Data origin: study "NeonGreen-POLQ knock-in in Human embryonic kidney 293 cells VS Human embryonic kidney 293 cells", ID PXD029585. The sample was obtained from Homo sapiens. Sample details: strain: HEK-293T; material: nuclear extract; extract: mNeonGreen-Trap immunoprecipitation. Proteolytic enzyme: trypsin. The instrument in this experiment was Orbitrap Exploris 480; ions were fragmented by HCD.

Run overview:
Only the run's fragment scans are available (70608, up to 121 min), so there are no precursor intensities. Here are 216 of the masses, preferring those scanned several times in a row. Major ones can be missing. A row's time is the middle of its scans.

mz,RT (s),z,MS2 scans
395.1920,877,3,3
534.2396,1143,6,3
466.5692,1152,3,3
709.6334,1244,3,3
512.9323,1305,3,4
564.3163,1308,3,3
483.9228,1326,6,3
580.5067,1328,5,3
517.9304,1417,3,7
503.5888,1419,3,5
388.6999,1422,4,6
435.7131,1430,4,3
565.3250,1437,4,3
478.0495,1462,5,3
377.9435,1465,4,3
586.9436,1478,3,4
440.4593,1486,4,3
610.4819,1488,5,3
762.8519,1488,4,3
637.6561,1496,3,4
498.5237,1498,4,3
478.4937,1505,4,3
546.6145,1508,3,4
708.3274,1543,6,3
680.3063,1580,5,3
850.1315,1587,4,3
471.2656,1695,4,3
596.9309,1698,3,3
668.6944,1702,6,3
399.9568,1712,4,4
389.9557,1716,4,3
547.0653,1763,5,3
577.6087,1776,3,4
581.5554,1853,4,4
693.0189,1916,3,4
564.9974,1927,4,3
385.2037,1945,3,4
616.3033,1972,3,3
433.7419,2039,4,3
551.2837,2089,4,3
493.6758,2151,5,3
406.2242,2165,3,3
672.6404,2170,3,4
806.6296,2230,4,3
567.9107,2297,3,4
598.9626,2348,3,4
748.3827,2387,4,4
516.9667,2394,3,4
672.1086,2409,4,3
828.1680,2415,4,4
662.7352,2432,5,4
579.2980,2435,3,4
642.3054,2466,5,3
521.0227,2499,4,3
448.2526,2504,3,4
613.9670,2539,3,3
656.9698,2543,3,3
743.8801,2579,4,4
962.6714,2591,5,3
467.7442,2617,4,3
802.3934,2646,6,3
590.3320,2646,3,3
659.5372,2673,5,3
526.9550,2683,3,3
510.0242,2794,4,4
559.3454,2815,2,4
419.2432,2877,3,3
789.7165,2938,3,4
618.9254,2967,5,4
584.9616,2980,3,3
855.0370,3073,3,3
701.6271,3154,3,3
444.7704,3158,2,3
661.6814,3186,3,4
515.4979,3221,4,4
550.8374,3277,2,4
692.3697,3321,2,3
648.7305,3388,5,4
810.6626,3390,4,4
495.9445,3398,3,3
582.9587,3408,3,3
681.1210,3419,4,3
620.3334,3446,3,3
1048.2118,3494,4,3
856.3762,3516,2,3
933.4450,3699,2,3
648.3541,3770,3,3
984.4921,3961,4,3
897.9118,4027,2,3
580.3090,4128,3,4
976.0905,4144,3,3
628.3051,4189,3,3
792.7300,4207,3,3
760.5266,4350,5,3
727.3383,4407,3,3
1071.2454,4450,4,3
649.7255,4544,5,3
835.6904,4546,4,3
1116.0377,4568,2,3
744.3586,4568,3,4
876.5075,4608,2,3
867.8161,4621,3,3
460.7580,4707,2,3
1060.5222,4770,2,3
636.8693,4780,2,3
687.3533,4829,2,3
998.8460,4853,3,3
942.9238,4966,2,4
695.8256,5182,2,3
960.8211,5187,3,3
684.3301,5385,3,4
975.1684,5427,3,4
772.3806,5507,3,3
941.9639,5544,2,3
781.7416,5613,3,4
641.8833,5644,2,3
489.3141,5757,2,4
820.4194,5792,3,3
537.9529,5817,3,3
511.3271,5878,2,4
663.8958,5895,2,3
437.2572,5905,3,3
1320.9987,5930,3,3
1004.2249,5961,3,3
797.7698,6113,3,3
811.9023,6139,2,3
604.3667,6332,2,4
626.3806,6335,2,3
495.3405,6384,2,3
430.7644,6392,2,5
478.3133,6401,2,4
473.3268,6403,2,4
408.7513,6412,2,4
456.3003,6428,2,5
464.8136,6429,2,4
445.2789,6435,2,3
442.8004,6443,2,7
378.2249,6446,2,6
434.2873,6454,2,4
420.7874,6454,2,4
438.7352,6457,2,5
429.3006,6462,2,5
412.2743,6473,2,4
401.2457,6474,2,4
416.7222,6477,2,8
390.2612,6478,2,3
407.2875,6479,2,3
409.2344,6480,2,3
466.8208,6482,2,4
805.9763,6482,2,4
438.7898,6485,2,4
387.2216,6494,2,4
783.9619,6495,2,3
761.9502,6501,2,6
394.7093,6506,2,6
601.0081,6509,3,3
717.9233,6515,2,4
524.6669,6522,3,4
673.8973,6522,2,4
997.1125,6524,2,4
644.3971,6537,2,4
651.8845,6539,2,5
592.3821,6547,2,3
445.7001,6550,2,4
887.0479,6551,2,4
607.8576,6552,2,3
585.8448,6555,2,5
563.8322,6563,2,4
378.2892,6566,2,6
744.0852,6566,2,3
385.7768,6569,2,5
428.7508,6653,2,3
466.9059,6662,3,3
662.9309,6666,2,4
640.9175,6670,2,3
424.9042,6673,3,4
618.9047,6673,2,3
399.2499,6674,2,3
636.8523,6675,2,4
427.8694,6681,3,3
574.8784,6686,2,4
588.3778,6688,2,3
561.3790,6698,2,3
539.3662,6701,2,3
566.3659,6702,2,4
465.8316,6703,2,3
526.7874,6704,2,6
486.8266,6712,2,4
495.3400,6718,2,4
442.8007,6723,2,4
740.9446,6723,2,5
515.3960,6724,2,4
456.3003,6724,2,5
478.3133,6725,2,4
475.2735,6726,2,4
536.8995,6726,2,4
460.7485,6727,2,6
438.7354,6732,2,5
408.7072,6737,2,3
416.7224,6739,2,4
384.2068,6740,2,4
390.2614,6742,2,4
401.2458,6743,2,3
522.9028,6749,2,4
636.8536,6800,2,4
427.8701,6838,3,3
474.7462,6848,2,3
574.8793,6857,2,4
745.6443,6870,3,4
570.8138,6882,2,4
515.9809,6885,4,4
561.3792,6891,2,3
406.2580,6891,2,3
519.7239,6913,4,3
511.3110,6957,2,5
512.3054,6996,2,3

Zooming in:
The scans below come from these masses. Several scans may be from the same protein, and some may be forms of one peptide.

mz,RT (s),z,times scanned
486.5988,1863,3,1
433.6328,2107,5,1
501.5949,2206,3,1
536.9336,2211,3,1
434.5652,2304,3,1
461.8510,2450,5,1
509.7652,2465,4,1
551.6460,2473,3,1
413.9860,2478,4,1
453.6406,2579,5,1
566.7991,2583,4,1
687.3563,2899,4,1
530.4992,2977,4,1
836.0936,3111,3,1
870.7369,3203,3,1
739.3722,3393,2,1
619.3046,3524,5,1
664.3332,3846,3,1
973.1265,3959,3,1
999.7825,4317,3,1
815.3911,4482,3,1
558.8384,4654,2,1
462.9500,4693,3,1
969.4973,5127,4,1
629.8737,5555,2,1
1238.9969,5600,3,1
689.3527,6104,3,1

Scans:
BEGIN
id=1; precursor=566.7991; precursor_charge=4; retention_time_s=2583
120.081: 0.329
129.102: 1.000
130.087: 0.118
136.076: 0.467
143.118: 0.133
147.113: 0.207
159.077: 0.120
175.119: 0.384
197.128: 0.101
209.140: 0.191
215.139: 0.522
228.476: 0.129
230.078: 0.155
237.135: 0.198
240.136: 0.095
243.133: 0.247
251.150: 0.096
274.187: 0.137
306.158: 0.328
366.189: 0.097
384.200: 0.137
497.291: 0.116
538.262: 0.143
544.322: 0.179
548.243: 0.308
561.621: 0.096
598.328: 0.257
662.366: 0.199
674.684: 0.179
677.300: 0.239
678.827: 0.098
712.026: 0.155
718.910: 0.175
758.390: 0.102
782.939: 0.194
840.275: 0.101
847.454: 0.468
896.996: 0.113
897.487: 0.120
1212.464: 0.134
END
Fragment annotation: [(175.12, "y1"), (598.33, "y9(2+)"), (662.37, "y10(2+)"), (718.91, "y11(2+)"), (782.94, "y12(2+)"), (847.45, "y13(2+)"), (897.00, "y14(2+)"), (674.68, "y16(3+)"), (243.13, "b2"), (215.14, "a2")]
Best match: LENDVEQLKQTLQEQHRR, 90%

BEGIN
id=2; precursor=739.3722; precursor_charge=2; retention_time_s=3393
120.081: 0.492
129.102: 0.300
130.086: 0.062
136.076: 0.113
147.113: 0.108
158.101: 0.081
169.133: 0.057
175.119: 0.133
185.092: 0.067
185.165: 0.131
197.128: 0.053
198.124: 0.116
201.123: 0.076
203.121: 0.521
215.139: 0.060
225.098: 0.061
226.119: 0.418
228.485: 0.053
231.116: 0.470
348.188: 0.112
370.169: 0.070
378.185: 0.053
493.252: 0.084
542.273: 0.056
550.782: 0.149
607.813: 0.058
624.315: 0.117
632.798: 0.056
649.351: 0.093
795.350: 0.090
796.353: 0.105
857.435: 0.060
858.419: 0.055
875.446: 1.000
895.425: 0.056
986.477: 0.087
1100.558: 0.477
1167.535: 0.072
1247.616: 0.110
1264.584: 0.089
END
Fragment annotation: [(147.11, "y1"), (348.19, "y3"), (649.35, "y6"), (875.45, "y8"), (1100.56, "y10"), (550.78, "y10(2+)"), (1247.62, "y11"), (624.32, "y11(2+)"), (231.12, "b2"), (378.19, "b3"), (129.10, "y1-18"), (130.09, "y1-17"), (857.44, "y8-18"), (858.42, "y8-17"), (986.48, "y9-17"), (493.25, "y9-18(2+)"), (542.27, "y10-17(2+)"), (203.12, "a2"), (197.13, "int TL-18"), (198.12, "int PQ-28"), (201.12, "int LS"), (215.14, "int TL"), (226.12, "int PQ"), (120.08, "imm(F)")]
Best match: MVFPQPESTLSNK, 99%

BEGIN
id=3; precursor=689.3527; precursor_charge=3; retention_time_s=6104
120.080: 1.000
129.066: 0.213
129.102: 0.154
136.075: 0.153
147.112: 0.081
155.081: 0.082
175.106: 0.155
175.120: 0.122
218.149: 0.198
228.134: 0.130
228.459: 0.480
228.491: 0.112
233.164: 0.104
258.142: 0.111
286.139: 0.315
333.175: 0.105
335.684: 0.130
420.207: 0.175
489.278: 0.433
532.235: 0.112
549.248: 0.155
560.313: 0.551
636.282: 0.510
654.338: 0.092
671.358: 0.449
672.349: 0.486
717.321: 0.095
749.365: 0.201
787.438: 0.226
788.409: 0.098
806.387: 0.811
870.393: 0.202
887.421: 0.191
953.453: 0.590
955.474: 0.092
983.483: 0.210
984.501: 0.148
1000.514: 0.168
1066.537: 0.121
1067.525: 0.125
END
Fragment annotation: [(147.11, "y1"), (218.15, "y2"), (333.18, "y3"), (420.21, "y4"), (549.25, "y5"), (636.28, "y6"), (749.37, "y7"), (806.39, "y8"), (953.45, "y9"), (1066.54, "y10"), (155.08, "b2"), (532.24, "b5"), (717.32, "b7"), (887.42, "b9"), (1000.51, "b10"), (129.10, "y1-18"), (870.39, "b9-17"), (983.48, "b10-17"), (228.13, "int NL"), (258.14, "int GLS"), (286.14, "int DVA"), (120.08, "imm(F)"), (136.08, "imm(Y)")]
Best match: GPYDVANLGLLFGLSESDAK, 99%

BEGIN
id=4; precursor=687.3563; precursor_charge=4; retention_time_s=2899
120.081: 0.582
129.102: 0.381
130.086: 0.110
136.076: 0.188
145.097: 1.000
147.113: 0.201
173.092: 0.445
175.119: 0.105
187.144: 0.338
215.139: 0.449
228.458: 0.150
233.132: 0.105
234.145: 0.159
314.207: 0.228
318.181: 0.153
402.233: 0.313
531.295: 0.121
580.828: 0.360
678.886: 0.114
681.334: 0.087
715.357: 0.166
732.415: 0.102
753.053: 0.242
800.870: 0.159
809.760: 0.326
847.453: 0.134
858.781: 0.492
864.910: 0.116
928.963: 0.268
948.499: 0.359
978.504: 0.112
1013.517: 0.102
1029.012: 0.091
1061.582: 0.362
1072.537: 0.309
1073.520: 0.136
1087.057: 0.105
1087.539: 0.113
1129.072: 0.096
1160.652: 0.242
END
Fragment annotation: [(147.11, "y1"), (234.15, "y2"), (402.23, "y4"), (800.87, "y15(2+)"), (864.91, "y16(2+)"), (928.96, "y17(2+)"), (978.50, "y18(2+)"), (1029.01, "y19(2+)"), (1072.54, "y20(2+)"), (715.36, "y20(3+)"), (1129.07, "y21(2+)"), (753.05, "y21(3+)"), (809.76, "y23(3+)"), (858.78, "y24(3+)"), (173.09, "b2"), (129.10, "y1-18"), (130.09, "y1-17"), (145.10, "a2"), (314.21, "int IIS"), (318.18, "int FGI"), (120.08, "imm(F)")]
Best match: TAFGIISTVKKPRPSEGDEDCLPASK, 90%

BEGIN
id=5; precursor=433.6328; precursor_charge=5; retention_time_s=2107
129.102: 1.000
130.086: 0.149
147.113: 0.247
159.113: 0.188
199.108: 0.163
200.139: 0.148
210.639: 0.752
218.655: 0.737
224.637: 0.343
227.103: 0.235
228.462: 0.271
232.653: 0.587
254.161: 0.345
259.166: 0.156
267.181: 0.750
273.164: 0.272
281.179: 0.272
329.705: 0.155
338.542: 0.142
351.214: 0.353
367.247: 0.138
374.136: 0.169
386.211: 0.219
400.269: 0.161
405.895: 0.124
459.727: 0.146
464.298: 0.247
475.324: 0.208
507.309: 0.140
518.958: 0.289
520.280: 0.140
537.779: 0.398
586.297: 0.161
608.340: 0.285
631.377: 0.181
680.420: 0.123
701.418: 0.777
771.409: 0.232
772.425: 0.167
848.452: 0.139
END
Fragment annotation: [(147.11, "y1"), (400.27, "y3"), (772.43, "y6"), (507.31, "y8(2+)"), (338.54, "y8(3+)"), (608.34, "y10(2+)"), (405.90, "y10(3+)"), (129.10, "y1-18"), (130.09, "y1-17"), (200.14, "a2")]
Best match: NLLHDNELSDLKEDKPRK, 90%
Probable second peptide in the scan: LPRPPPPEM[Oxidation]PESLKK [z=4] - b3 367.25, b4 464.30, y4 475.32, y6 701.42, y7 848.45

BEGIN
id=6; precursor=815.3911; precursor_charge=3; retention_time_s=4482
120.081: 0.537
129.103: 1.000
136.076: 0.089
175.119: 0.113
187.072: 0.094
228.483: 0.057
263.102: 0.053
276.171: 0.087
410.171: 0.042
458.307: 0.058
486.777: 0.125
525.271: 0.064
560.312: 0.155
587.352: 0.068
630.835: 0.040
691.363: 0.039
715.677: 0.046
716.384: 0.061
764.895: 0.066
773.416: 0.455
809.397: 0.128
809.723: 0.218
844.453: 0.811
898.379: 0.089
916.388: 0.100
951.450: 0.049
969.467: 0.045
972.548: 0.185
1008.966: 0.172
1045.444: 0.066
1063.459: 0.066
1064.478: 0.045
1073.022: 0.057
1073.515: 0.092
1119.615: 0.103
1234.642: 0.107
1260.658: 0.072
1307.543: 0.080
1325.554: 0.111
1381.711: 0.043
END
Fragment annotation: [(175.12, "y1"), (458.31, "y4"), (587.35, "y5"), (773.42, "y7"), (844.45, "y8"), (972.55, "y9"), (486.78, "y9(2+)"), (1119.62, "y10"), (560.31, "y10(2+)"), (1234.64, "y11"), (1381.71, "y12"), (691.36, "y12(2+)"), (764.90, "y13(2+)"), (951.45, "y16(2+)"), (1008.97, "y17(2+)"), (715.68, "y18(3+)"), (187.07, "b2"), (916.39, "b8"), (1063.46, "b9"), (1325.55, "b11"), (525.27, "b5-18"), (898.38, "b8-18"), (1045.44, "b9-18"), (1307.54, "b11-18"), (809.40, "prec-18(3+)"), (809.72, "prec-17(3+)"), (263.10, "int DF"), (276.17, "int FK"), (410.17, "int DFF"), (120.08, "imm(F)")]
Best match: EGLKDEEDFFDFKAGEEVLAR, 99%

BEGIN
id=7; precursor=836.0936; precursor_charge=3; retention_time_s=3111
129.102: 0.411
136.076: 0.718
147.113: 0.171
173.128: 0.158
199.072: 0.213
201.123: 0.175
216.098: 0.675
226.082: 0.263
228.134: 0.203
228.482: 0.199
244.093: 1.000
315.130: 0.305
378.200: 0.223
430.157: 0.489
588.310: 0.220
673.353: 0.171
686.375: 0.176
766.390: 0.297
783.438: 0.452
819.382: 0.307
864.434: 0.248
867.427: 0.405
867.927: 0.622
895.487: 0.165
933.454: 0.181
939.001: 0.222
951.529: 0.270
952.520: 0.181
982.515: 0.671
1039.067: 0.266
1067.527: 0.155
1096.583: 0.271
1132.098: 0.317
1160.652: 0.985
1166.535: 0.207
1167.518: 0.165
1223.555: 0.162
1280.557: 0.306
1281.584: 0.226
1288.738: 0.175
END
Fragment annotation: [(147.11, "y1"), (378.20, "y4"), (766.39, "y8"), (1160.65, "y12"), (1288.74, "y13"), (895.49, "y18(2+)"), (939.00, "y19(2+)"), (982.52, "y20(2+)"), (1039.07, "y21(2+)"), (1096.58, "y22(2+)"), (1132.10, "y23(2+)"), (244.09, "b2"), (315.13, "b3"), (430.16, "b4"), (129.10, "y1-18"), (226.08, "b2-18"), (216.10, "a2"), (173.13, "int IS-28"), (201.12, "int IS")]
Best match: NEADISSSANTQKPALLSSTLSSGK, 90%

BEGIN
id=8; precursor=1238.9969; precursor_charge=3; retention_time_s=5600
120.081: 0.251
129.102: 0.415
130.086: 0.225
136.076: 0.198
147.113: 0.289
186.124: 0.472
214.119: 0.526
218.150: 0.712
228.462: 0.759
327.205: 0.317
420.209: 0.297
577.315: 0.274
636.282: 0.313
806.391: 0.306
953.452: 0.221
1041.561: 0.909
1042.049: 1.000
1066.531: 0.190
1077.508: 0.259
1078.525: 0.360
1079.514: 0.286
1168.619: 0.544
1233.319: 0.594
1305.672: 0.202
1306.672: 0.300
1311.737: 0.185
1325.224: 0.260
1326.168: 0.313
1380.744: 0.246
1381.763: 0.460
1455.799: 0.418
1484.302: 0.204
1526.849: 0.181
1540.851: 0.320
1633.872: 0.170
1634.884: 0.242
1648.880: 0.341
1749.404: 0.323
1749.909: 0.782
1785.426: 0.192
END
Relative to scan 3, the neutral mass is about 1648.93 Da heavier. The peaks in common include that scan's y1, y2, y4, y6, y8, y9 and y10.
Fragment annotation: [(147.11, "y1"), (218.15, "y2"), (420.21, "y4"), (636.28, "y6"), (806.39, "y8"), (953.45, "y9"), (1066.53, "y10"), (1633.87, "y16"), (214.12, "b2"), (327.21, "b3"), (1041.56, "b10"), (1380.74, "b13"), (1325.22, "b25(2+)"), (1381.76, "b26(2+)"), (1749.40, "b33(2+)"), (129.10, "y1-18"), (130.09, "y1-17"), (186.12, "a2"), (1233.32, "prec-17(3+)"), (120.08, "imm(F)"), (136.08, "imm(Y)"), (1634.88, "y16 iso1"), (1749.91, "b33(2+) iso1")]
Best match: NVIISSAAERPLEIRGPYDVANLGLLFGLSESDAK, 90%

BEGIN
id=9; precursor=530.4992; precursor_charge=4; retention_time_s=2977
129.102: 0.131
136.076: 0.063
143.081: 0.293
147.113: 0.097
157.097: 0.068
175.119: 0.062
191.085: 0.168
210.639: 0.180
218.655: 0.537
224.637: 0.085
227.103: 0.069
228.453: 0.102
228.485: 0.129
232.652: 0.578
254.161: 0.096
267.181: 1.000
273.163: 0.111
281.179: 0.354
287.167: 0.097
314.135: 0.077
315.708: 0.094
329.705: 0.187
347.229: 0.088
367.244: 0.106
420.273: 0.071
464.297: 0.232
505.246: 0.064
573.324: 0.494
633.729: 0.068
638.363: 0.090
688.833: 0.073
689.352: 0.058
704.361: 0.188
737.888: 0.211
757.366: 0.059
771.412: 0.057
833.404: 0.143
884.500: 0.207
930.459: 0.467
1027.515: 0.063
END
Fragment annotation: [(147.11, "y1"), (638.36, "y6"), (129.10, "y1-18"), (191.09, "a2"), (136.08, "imm(Y)")]
Best match: SMPSMGYMTHTVSAPSLHGK, 60%
Probable second peptide in the scan: LPRPPPPEMPESLK [z=3] - y3 347.23, b3 367.24, b4 464.30, y5 573.32, y6 704.36, y7 833.40, b8 884.50, y8 930.46, y9 1027.52

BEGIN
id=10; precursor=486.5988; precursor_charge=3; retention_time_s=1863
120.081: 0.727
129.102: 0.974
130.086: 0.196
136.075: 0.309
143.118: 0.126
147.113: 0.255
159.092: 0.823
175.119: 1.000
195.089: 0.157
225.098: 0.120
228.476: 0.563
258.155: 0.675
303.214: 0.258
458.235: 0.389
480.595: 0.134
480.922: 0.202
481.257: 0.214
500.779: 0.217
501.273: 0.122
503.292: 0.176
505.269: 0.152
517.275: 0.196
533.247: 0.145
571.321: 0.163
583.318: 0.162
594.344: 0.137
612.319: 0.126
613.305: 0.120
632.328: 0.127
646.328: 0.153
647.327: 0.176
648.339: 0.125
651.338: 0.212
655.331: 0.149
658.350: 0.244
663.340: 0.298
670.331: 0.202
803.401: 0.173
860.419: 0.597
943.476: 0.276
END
Fragment annotation: [(175.12, "y1"), (258.16, "y4(2+)"), (500.78, "y9(2+)"), (651.34, "y12(2+)"), (458.24, "b4"), (571.32, "b5"), (658.35, "b6"), (943.48, "b9"), (612.32, "y5-18"), (613.31, "y5-17"), (670.33, "y6-17"), (480.60, "prec-18(3+)"), (480.92, "prec-17(3+)"), (481.26, "prec-17(3+) iso1")]
Best match: RSVDISLGDSPRR, 99%

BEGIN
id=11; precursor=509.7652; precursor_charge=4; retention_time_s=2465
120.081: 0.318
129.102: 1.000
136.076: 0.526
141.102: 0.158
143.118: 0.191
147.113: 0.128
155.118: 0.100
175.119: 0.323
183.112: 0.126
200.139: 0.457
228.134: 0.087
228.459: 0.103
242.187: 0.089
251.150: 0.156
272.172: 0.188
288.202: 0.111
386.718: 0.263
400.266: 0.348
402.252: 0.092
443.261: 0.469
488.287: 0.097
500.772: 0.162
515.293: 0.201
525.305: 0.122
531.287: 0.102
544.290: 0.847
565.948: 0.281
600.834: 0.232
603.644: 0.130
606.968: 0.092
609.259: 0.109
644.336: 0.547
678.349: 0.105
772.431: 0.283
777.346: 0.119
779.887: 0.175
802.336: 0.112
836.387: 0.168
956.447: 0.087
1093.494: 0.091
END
Relative to scan 5, this peptide measures about 128.10 Da lighter. Shifted by that mass, divided by the ion's charge: scan 5's y3 to 272.17 (y2 here), y6 to 644.34 (y5 here), y8(2+) to 443.26 (y7(2+) here), y10(2+) to 544.29 (y9(2+) here).
Fragment annotation: [(175.12, "y1"), (272.17, "y2"), (400.27, "y3"), (515.29, "y4"), (644.34, "y5"), (772.43, "y6"), (386.72, "y6(2+)"), (443.26, "y7(2+)"), (500.77, "y8(2+)"), (544.29, "y9(2+)"), (600.83, "y10(2+)"), (779.89, "y13(2+)"), (565.95, "y14(3+)"), (603.64, "y15(3+)"), (228.13, "b2"), (836.39, "b7"), (200.14, "a2"), (242.19, "int LK"), (251.15, "int LH")]
Best match: NLLHDNELSDLKEDKPR, 99%

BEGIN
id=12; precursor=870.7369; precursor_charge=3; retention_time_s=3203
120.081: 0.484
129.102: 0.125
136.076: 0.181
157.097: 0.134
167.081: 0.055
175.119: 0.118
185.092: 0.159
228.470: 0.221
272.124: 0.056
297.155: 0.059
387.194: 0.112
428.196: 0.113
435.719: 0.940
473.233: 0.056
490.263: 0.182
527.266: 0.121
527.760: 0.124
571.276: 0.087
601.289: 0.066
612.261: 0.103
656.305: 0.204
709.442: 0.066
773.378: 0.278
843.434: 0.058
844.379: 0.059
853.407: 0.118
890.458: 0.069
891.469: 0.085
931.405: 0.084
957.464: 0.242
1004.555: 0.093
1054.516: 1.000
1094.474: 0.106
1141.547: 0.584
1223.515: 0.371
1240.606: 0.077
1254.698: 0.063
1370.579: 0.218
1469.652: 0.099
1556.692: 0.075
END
Fragment annotation: [(175.12, "y1"), (490.26, "y4"), (773.38, "y7"), (387.19, "y7(2+)"), (435.72, "y8(2+)"), (957.46, "y9"), (1054.52, "y10"), (527.76, "y10(2+)"), (1141.55, "y11"), (571.28, "y11(2+)"), (1240.61, "y12"), (473.23, "b5"), (601.29, "b6"), (844.38, "b8"), (931.41, "b9"), (1094.47, "b10"), (1223.52, "b11"), (612.26, "b11(2+)"), (1370.58, "b12"), (1469.65, "b13"), (1556.69, "b14"), (853.41, "y8-17"), (297.16, "b3-18"), (157.10, "int SP-28"), (167.08, "int SP-18"), (185.09, "int SP"), (272.12, "int SPS"), (120.08, "imm(F)"), (136.08, "imm(Y)")]
Best match: KDASAQQDSYEFVSPSPPADVSER, 99%

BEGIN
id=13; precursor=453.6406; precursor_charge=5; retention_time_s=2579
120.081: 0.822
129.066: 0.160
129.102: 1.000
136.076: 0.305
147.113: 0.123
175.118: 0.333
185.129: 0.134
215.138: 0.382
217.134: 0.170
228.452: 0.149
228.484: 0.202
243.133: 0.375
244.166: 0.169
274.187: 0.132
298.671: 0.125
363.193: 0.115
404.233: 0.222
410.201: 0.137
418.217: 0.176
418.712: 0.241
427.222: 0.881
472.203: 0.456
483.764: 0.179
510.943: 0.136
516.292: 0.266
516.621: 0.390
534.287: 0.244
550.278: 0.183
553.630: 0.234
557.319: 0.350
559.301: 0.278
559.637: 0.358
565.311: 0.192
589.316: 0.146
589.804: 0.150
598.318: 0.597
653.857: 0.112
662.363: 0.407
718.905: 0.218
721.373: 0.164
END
Same neutral mass as scan 1, in a different charge state and at about the same time. Shared peaks include that scan's b2, y1, y9(2+), y10(2+) and y11(2+).
Fragment annotation: [(175.12, "y1"), (298.67, "y4(2+)"), (363.19, "y5(2+)"), (427.22, "y6(2+)"), (483.76, "y7(2+)"), (534.29, "y8(2+)"), (598.32, "y9(2+)"), (662.36, "y10(2+)"), (718.91, "y11(2+)"), (565.31, "y13(3+)"), (243.13, "b2"), (472.20, "b4"), (418.22, "y6-18(2+)"), (418.71, "y6-17(2+)"), (589.32, "y9-18(2+)"), (589.80, "y9-17(2+)"), (653.86, "y10-17(2+)"), (215.14, "a2")]
Best match: LENDVEQLKQTLQEQHRR, 99%

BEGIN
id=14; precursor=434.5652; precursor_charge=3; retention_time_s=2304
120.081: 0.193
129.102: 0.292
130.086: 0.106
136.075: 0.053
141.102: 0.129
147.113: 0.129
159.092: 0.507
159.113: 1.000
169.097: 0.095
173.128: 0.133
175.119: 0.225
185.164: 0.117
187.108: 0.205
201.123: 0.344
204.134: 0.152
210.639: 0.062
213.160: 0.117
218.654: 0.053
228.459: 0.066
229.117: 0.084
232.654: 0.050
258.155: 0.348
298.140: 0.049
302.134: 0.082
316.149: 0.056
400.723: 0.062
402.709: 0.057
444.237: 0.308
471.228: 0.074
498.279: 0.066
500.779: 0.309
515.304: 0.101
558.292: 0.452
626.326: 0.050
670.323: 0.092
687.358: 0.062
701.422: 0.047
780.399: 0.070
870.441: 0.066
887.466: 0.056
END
Against scan 10, the neutral mass is about 156.10 Da lighter. Recurring here: scan 10's y1, y4(2+) and y9(2+). Moved by the same mass: that scan's b4 to 302.13 (b3 here).
Fragment annotation: [(175.12, "y1"), (515.30, "y4"), (258.16, "y4(2+)"), (687.36, "y6"), (400.72, "y7(2+)"), (887.47, "y8"), (444.24, "y8(2+)"), (500.78, "y9(2+)"), (558.29, "y10(2+)"), (187.11, "b2"), (302.13, "b3"), (498.28, "y4-17"), (670.32, "y6-17"), (870.44, "y8-17"), (169.10, "b2-18"), (159.11, "a2"), (173.13, "int IS-28"), (201.12, "int IS"), (229.12, "int DI"), (298.14, "int DIS-18"), (316.15, "int DIS")]
Best match: SVDISLGDSPRR, 99%

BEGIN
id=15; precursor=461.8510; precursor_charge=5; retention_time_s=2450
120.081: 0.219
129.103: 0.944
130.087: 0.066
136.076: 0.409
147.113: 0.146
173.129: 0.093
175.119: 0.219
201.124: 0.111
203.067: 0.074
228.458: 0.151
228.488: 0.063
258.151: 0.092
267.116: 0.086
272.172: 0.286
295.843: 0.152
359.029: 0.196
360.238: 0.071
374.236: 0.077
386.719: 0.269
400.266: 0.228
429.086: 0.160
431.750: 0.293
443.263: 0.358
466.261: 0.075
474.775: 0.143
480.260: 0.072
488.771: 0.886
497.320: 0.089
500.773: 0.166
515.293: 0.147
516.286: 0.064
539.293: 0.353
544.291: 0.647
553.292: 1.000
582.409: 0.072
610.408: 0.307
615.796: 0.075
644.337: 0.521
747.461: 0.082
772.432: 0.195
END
Relative to scan 11, this peptide measures about 269.19 Da heavier. Recurring here: scan 11's y3, y4, y5, y6, y6(2+), y7(2+), y8(2+) and y9(2+). Moved by the same mass: scan 11's b2 to 497.32 (b4 here).
Fragment annotation: [(175.12, "y1"), (272.17, "y2"), (400.27, "y3"), (515.29, "y4"), (258.15, "y4(2+)"), (644.34, "y5"), (772.43, "y6"), (386.72, "y6(2+)"), (443.26, "y7(2+)"), (295.84, "y7(3+)"), (500.77, "y8(2+)"), (544.29, "y9(2+)"), (497.32, "b4"), (610.41, "b5"), (747.46, "b6"), (374.24, "b6(2+)"), (431.75, "b7(2+)"), (488.77, "b8(2+)"), (553.29, "b9(2+)"), (480.26, "b8-17(2+)"), (582.41, "a5"), (173.13, "int LS-28"), (201.12, "int LS"), (203.07, "int SD")]
Best match: LRNLLHDNELSDLKEDKPR, 99%

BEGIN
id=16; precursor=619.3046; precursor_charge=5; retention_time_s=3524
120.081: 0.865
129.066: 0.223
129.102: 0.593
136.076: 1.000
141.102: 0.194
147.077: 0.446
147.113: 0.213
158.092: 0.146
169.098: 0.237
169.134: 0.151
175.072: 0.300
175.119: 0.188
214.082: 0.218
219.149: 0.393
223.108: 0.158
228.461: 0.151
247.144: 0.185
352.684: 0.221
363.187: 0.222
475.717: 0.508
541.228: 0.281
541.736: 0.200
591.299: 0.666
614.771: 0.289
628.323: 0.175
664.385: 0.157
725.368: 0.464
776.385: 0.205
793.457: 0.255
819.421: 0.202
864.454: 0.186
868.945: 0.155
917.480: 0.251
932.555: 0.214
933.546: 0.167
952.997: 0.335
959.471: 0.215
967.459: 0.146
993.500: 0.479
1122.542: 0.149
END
Fragment annotation: [(175.12, "y1"), (628.32, "y6"), (725.37, "y7"), (363.19, "y7(2+)"), (959.47, "y9"), (1122.54, "y10"), (776.39, "y14(2+)"), (352.68, "b6(2+)"), (475.72, "b8(2+)"), (614.77, "b10(2+)"), (158.09, "y1-17"), (141.10, "int PA-28"), (169.10, "int PA"), (219.15, "int FV-28"), (247.14, "int FV"), (120.08, "imm(F)"), (136.08, "imm(Y)")]
Best match: RPAHNQMDMFVTLSVDKYSFPSGHATR, 90%

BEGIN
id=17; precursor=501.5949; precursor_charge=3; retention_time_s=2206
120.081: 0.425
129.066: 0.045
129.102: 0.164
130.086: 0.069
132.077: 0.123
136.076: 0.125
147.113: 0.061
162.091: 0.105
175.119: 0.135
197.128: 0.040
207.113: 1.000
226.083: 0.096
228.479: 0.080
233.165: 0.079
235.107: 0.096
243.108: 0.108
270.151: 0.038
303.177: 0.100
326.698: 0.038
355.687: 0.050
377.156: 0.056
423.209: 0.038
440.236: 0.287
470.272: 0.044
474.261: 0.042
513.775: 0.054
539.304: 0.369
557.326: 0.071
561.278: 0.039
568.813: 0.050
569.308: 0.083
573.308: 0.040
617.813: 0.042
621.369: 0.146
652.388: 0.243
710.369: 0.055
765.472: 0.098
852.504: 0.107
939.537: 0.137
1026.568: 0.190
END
Fragment annotation: [(175.12, "y1"), (303.18, "y2"), (440.24, "y3"), (539.30, "y4"), (652.39, "y5"), (326.70, "y5(2+)"), (765.47, "y6"), (852.50, "y7"), (939.54, "y8"), (470.27, "y8(2+)"), (1026.57, "y9"), (235.11, "b2"), (423.21, "y3-17"), (568.81, "y10-18(2+)"), (569.31, "y10-17(2+)"), (207.11, "a2"), (243.11, "int NQ"), (120.08, "imm(F)")]
Best match: SFNQSSSLIVHQR, 99%

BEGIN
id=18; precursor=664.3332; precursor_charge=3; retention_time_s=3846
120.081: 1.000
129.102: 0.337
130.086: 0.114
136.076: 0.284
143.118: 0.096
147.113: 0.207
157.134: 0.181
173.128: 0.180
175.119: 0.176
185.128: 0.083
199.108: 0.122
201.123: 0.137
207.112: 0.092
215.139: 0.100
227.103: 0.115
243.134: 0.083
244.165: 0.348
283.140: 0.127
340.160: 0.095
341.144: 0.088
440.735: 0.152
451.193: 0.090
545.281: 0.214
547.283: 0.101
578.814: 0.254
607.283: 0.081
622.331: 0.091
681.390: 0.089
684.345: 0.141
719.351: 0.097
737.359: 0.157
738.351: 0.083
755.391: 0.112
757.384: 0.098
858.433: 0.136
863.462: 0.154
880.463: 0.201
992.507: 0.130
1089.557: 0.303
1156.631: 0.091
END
Fragment annotation: [(147.11, "y1"), (244.17, "y2"), (863.46, "y7"), (992.51, "y8"), (1089.56, "y9"), (545.28, "y9(2+)"), (283.14, "b3"), (340.16, "b4"), (129.10, "y1-18"), (130.09, "y1-17"), (451.19, "b5-17"), (737.36, "b8-18"), (173.13, "int SL-28"), (199.11, "int PE-28"), (201.12, "int SL"), (215.14, "int TL"), (227.10, "int PE"), (341.14, "int PEN"), (120.08, "imm(F)"), (136.08, "imm(Y)")]
Best match: QGPGQSLSFPENYQTLPK, 90%

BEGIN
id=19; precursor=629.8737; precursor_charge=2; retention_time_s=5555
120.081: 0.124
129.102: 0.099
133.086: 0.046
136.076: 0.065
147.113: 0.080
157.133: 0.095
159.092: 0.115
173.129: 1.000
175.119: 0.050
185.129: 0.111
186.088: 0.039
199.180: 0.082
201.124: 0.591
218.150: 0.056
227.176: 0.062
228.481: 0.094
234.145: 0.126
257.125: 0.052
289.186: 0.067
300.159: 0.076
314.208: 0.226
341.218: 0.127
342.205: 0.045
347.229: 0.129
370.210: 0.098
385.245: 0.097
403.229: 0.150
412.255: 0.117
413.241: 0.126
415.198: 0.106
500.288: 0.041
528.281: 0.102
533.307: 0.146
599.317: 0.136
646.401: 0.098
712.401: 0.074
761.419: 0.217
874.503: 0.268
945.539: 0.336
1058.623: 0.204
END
Fragment annotation: [(147.11, "y1"), (234.15, "y2"), (347.23, "y3"), (533.31, "y4"), (761.42, "y6"), (874.50, "y7"), (945.54, "y8"), (1058.62, "y9"), (201.12, "b2"), (314.21, "b3"), (385.25, "b4"), (129.10, "y1-18"), (173.13, "a2"), (157.13, "int LA-28"), (185.13, "int LA"), (199.18, "int LL-28"), (227.18, "int LL"), (342.21, "int IDL"), (413.24, "int LAID"), (415.20, "int DLW"), (500.29, "int LWLS"), (528.28, "int IDLW"), (159.09, "imm(W)")]
Best match: SLLAIDLWLSK, 99%

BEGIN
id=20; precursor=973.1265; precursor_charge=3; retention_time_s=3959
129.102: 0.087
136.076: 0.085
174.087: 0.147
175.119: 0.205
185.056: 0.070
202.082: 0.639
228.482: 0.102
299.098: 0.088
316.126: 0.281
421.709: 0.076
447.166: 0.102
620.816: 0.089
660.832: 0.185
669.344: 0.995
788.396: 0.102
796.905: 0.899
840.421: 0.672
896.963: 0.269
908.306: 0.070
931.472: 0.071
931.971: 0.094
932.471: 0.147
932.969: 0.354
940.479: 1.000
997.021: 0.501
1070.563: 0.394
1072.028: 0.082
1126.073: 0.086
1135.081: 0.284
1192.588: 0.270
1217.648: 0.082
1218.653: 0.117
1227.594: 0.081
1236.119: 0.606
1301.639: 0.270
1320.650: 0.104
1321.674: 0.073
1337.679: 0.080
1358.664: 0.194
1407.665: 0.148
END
Fragment annotation: [(175.12, "y1"), (421.71, "y7(2+)"), (620.82, "y11(2+)"), (1337.68, "y12"), (669.34, "y12(2+)"), (796.91, "y15(2+)"), (840.42, "y16(2+)"), (896.96, "y17(2+)"), (940.48, "y18(2+)"), (997.02, "y19(2+)"), (1070.56, "y20(2+)"), (1135.08, "y21(2+)"), (1192.59, "y22(2+)"), (202.08, "b2"), (316.13, "b3"), (447.17, "b4"), (1320.65, "y12-17"), (660.83, "y12-17(2+)"), (788.40, "y15-17(2+)"), (931.47, "y18-18(2+)"), (931.97, "y18-17(2+)"), (1126.07, "y21-18(2+)"), (1227.59, "y23-17(2+)"), (185.06, "b2-17"), (299.10, "b3-17"), (908.31, "b8-17"), (174.09, "a2"), (136.08, "imm(Y)"), (932.47, "y18-17(2+) iso1")]
Best match: NSNMSDEFISLSPGTPPSTLSSSSYRR, 98%

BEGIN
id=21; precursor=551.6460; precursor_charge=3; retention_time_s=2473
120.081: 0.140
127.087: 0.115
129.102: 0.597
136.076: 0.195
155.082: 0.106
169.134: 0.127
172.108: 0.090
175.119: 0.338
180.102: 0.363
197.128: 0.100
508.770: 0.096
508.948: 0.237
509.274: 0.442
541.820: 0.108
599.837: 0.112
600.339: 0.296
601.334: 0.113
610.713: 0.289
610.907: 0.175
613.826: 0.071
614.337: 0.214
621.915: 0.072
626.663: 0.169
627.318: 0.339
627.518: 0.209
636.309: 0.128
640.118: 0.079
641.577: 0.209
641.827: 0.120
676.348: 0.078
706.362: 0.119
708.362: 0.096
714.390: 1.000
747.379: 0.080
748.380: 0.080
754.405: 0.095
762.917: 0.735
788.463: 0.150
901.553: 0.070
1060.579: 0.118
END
Fragment annotation: [(175.12, "y1"), (1060.58, "y10"), (714.39, "y13(2+)"), (762.92, "y14(2+)"), (508.95, "y14(3+)"), (599.84, "y11-18(2+)"), (600.34, "y11-17(2+)"), (754.41, "y14-17(2+)"), (120.08, "imm(F)")]
Best match: KPPNRPGITFEIGAR, 90%

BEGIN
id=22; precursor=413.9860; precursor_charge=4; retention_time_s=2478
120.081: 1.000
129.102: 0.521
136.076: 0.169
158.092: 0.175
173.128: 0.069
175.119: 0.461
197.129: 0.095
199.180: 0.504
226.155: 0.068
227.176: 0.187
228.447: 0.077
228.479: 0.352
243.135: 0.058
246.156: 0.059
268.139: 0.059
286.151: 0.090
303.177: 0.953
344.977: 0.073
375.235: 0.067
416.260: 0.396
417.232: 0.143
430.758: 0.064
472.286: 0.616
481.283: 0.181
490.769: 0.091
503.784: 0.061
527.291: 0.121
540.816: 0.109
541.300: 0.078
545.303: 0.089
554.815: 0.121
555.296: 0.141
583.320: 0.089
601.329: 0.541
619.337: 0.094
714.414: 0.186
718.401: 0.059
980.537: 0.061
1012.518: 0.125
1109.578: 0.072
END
Fragment annotation: [(175.12, "y1"), (246.16, "y2"), (303.18, "y3"), (416.26, "y4"), (545.30, "y5"), (226.16, "b2"), (430.76, "b8(2+)"), (481.28, "b9(2+)"), (554.82, "b10(2+)"), (619.34, "b11(2+)"), (158.09, "y1-17"), (286.15, "y3-17"), (527.29, "y5-18"), (243.14, "int EI"), (120.08, "imm(F)")]
Best match: KPPNRPGITFEIGAR, 99%

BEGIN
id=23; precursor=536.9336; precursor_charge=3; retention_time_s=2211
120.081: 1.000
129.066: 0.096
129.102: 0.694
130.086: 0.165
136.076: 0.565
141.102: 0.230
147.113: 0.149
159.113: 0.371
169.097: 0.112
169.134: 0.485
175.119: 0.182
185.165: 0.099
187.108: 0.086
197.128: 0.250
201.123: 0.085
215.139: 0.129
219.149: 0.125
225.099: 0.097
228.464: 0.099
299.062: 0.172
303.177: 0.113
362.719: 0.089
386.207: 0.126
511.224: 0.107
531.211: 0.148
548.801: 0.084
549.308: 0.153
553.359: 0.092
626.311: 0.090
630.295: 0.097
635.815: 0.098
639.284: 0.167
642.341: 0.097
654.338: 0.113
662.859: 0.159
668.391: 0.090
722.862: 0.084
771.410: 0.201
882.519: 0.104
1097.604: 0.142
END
Relative to scan 14, this peptide measures about 307.11 Da heavier. Recurring here: that scan's b2 and y1. Shifted by that mass, divided by the ion's charge: that scan's y9(2+) to 654.34 (y11(2+) here).
Fragment annotation: [(175.12, "y1"), (654.34, "y11(2+)"), (187.11, "b2"), (362.72, "y6-98(2+)"), (548.80, "y10-98(2+)"), (662.86, "y12-98(2+)"), (169.10, "b2-18"), (159.11, "a2")]
Best match: SVDISLGDS[Phospho]PRRAR, 70%

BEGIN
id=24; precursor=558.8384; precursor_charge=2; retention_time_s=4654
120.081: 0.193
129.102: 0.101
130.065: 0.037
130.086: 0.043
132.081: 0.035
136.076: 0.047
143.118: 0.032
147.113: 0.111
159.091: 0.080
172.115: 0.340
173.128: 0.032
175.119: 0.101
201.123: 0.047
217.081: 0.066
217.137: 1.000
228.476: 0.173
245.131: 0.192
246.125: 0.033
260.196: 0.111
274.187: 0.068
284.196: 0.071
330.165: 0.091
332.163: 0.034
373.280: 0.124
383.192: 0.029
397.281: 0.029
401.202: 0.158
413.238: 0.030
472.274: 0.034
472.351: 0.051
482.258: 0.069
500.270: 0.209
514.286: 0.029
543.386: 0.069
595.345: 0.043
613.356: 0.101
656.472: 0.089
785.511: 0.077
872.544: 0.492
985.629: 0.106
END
Fragment annotation: [(147.11, "y1"), (260.20, "y2"), (373.28, "y3"), (472.35, "y4"), (543.39, "y5"), (656.47, "y6"), (785.51, "y7"), (872.54, "y8"), (985.63, "y9"), (245.13, "b2"), (332.16, "b3"), (129.10, "y1-18"), (130.09, "y1-17"), (217.14, "a2"), (173.13, "int LS-28"), (201.12, "int LS"), (217.08, "int SE"), (284.20, "int LAV"), (330.17, "int LSE"), (397.28, "int LAVI"), (401.20, "int SELA"), (413.24, "int ELAV")]
Best match: MLSELAVILK, 99%

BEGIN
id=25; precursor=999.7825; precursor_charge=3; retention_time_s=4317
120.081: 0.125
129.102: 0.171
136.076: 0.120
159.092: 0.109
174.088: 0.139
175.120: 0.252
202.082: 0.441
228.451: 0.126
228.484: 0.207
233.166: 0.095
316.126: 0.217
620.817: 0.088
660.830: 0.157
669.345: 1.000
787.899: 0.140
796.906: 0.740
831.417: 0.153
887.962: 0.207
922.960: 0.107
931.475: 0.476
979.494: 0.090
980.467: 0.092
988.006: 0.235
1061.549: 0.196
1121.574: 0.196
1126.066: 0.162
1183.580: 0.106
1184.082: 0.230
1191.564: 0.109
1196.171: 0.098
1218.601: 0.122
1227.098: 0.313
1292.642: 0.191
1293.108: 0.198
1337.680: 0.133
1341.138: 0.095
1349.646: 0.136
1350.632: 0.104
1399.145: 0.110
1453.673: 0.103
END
Compared with scan 20, this peptide measures about 79.97 Da heavier. Shared peaks include that scan's b2, b3, y1, y11(2+), y12, y12(2+) and y15(2+). Shifted by that mass, divided by the ion's charge: that scan's y18(2+) to 980.47.
Fragment annotation: [(175.12, "y1"), (620.82, "y11(2+)"), (1337.68, "y12"), (669.35, "y12(2+)"), (796.91, "y15(2+)"), (980.47, "y18(2+)"), (202.08, "b2"), (316.13, "b3"), (660.83, "y12-17(2+)"), (787.90, "y15-18(2+)"), (831.42, "y16-98(2+)"), (887.96, "y17-98(2+)"), (931.48, "y18-98(2+)"), (988.01, "y19-98(2+)"), (1061.55, "y20-98(2+)"), (1126.07, "y21-98(2+)"), (1183.58, "y22-98(2+)"), (1227.10, "y23-98(2+)"), (1349.65, "y25-98(2+)"), (174.09, "a2"), (120.08, "imm(F)"), (136.08, "imm(Y)"), (1184.08, "y22-98(2+) iso1")]
Best match: NSNMSDEFISLS[Phospho]PGTPPSTLSSSSYRR, 95%

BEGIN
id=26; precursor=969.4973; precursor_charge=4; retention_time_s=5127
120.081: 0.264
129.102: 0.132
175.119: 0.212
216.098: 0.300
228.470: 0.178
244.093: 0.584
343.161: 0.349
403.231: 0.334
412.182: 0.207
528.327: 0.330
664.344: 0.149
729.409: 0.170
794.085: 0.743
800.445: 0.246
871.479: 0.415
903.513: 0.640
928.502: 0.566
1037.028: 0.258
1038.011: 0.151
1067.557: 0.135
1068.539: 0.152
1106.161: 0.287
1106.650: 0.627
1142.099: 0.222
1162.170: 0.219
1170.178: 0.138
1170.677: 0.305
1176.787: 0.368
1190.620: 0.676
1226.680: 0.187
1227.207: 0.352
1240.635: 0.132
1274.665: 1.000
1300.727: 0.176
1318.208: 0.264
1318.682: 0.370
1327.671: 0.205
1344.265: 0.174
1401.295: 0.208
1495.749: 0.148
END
Fragment annotation: [(175.12, "y1"), (1037.03, "y18(2+)"), (1142.10, "y20(2+)"), (1190.62, "y21(2+)"), (794.09, "y21(3+)"), (1274.67, "y23(2+)"), (729.41, "b7"), (800.45, "b8"), (871.48, "b9"), (928.50, "b10"), (1240.64, "b13"), (1327.67, "b14"), (664.34, "b14(2+)"), (1495.75, "b16"), (216.10, "int SQ"), (343.16, "int DLN"), (120.08, "imm(F)")]
Best match: RGSFPLAAAGPSQSPAPPLPEEDRMDLNPSFLGIALR, 90%

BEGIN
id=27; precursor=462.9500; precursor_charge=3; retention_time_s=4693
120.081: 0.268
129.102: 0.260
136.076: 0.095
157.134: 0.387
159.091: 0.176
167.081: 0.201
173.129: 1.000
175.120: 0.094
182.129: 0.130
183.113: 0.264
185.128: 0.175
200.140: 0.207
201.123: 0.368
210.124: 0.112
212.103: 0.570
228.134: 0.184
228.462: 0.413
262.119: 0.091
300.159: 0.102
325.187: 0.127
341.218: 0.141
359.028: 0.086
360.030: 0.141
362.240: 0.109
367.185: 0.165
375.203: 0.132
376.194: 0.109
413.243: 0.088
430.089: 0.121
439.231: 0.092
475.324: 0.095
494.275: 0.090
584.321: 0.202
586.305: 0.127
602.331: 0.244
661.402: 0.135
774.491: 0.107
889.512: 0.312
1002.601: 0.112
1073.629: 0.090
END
Relative to scan 19, the neutral mass is about 128.10 Da heavier. Shared peaks include that scan's b2. Shifted by that mass: scan 19's y2 to 362.24 (y3 here), y3 to 475.32 (y4 here), y4 to 661.40 (y5 here), y6 to 889.51 (y7 here), y7 to 1002.60 (y8 here).
Fragment annotation: [(362.24, "y3"), (475.32, "y4"), (661.40, "y5"), (774.49, "y6"), (889.51, "y7"), (1002.60, "y8"), (1073.63, "y9"), (201.12, "b2"), (129.10, "y1-18"), (183.11, "b2-18"), (173.13, "a2"), (413.24, "int LAID"), (159.09, "imm(W)")]
Best match: SLLAIDLWLSKK, 99%

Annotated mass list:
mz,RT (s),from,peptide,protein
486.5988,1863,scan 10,RSVDISLGDSPRR,PLEKHA7
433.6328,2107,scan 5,NLLHDNELSDLKEDKPRK,BARD1
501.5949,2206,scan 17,SFNQSSSLIVHQR,ZSCAN32
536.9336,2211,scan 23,SVDISLGDS[Phospho]PRRAR (uncertain),"PLEKHA7, if the peptide is right"
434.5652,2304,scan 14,SVDISLGDSPRR,PLEKHA7
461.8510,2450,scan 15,LRNLLHDNELSDLKEDKPR,BARD1
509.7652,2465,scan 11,NLLHDNELSDLKEDKPR,BARD1
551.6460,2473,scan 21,KPPNRPGITFEIGAR,PHF20L1
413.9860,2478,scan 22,KPPNRPGITFEIGAR,PHF20L1
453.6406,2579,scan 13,LENDVEQLKQTLQEQHRR,PLEKHA7
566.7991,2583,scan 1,LENDVEQLKQTLQEQHRR,PLEKHA7
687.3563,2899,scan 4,TAFGIISTVKKPRPSEGDEDCLPASK,RPP30
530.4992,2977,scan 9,SMPSMGYMTHTVSAPSLHGK (uncertain),"PLEKHA7, if the peptide is right"
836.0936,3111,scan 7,NEADISSSANTQKPALLSSTLSSGK,PHF20L1
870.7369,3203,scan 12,KDASAQQDSYEFVSPSPPADVSER,BARD1
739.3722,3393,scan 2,MVFPQPESTLSNK,PHF20L1
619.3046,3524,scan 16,RPAHNQMDMFVTLSVDKYSFPSGHATR,PLPP6
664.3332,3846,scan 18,QGPGQSLSFPENYQTLPK,PLEKHA7
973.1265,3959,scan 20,NSNMSDEFISLSPGTPPSTLSSSSYRR,BARD1
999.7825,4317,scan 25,NSNMSDEFISLS[Phospho]PGTPPSTLSSSSYRR,BARD1
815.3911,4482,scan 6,EGLKDEEDFFDFKAGEEVLAR,PHF20L1
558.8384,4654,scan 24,MLSELAVILK,BARD1
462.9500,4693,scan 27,SLLAIDLWLSKK,PLPP6
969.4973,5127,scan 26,RGSFPLAAAGPSQSPAPPLPEEDRMDLNPSFLGIALR,PLPP6
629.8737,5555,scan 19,SLLAIDLWLSK,PLPP6
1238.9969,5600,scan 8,NVIISSAAERPLEIRGPYDVANLGLLFGLSESDAK,RPP30
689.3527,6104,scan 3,GPYDVANLGLLFGLSESDAK,RPP30

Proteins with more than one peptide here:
- Scans 1, 10, 13, 14 and 18: 4 peptides of Pleckstrin homology domain-containing family A member 7 (PLEKHA7, Q6IQ23). These scans cover residues 458-475, 603-615 and 781-798 of its 1121 residues. Scans 9 and 23 may belong here too.
- Scans 2, 6, 7, 21 and 22: 4 peptides of PHD finger protein 20-like protein 1 (PHF20L1, A8MW92). These scans cover residues 4-18, 76-96, 250-262 and 322-346 of its 1017 residues.
- Scans 3, 4 and 8: 3 peptides of Ribonuclease P protein subunit p30 (RPP30, P78346). These scans cover residues 184-218 and 237-262 of its 268 residues.
- Scans 5, 11, 12, 15, 20, 24 and 25: 6 peptides of BRCA1-associated RING domain protein 1 (BARD1, Q99728). These scans cover residues 111-130, 171-194, 380-406 and 584-593 of its 777 residues.
- Scans 16, 19, 26 and 27: 4 peptides of Polyisoprenoid diphosphate/phosphate phosphohydrolase PLPP6 (PLPP6, Q8IY26). These scans cover residues 68-116 and 191-217 of its 295 residues.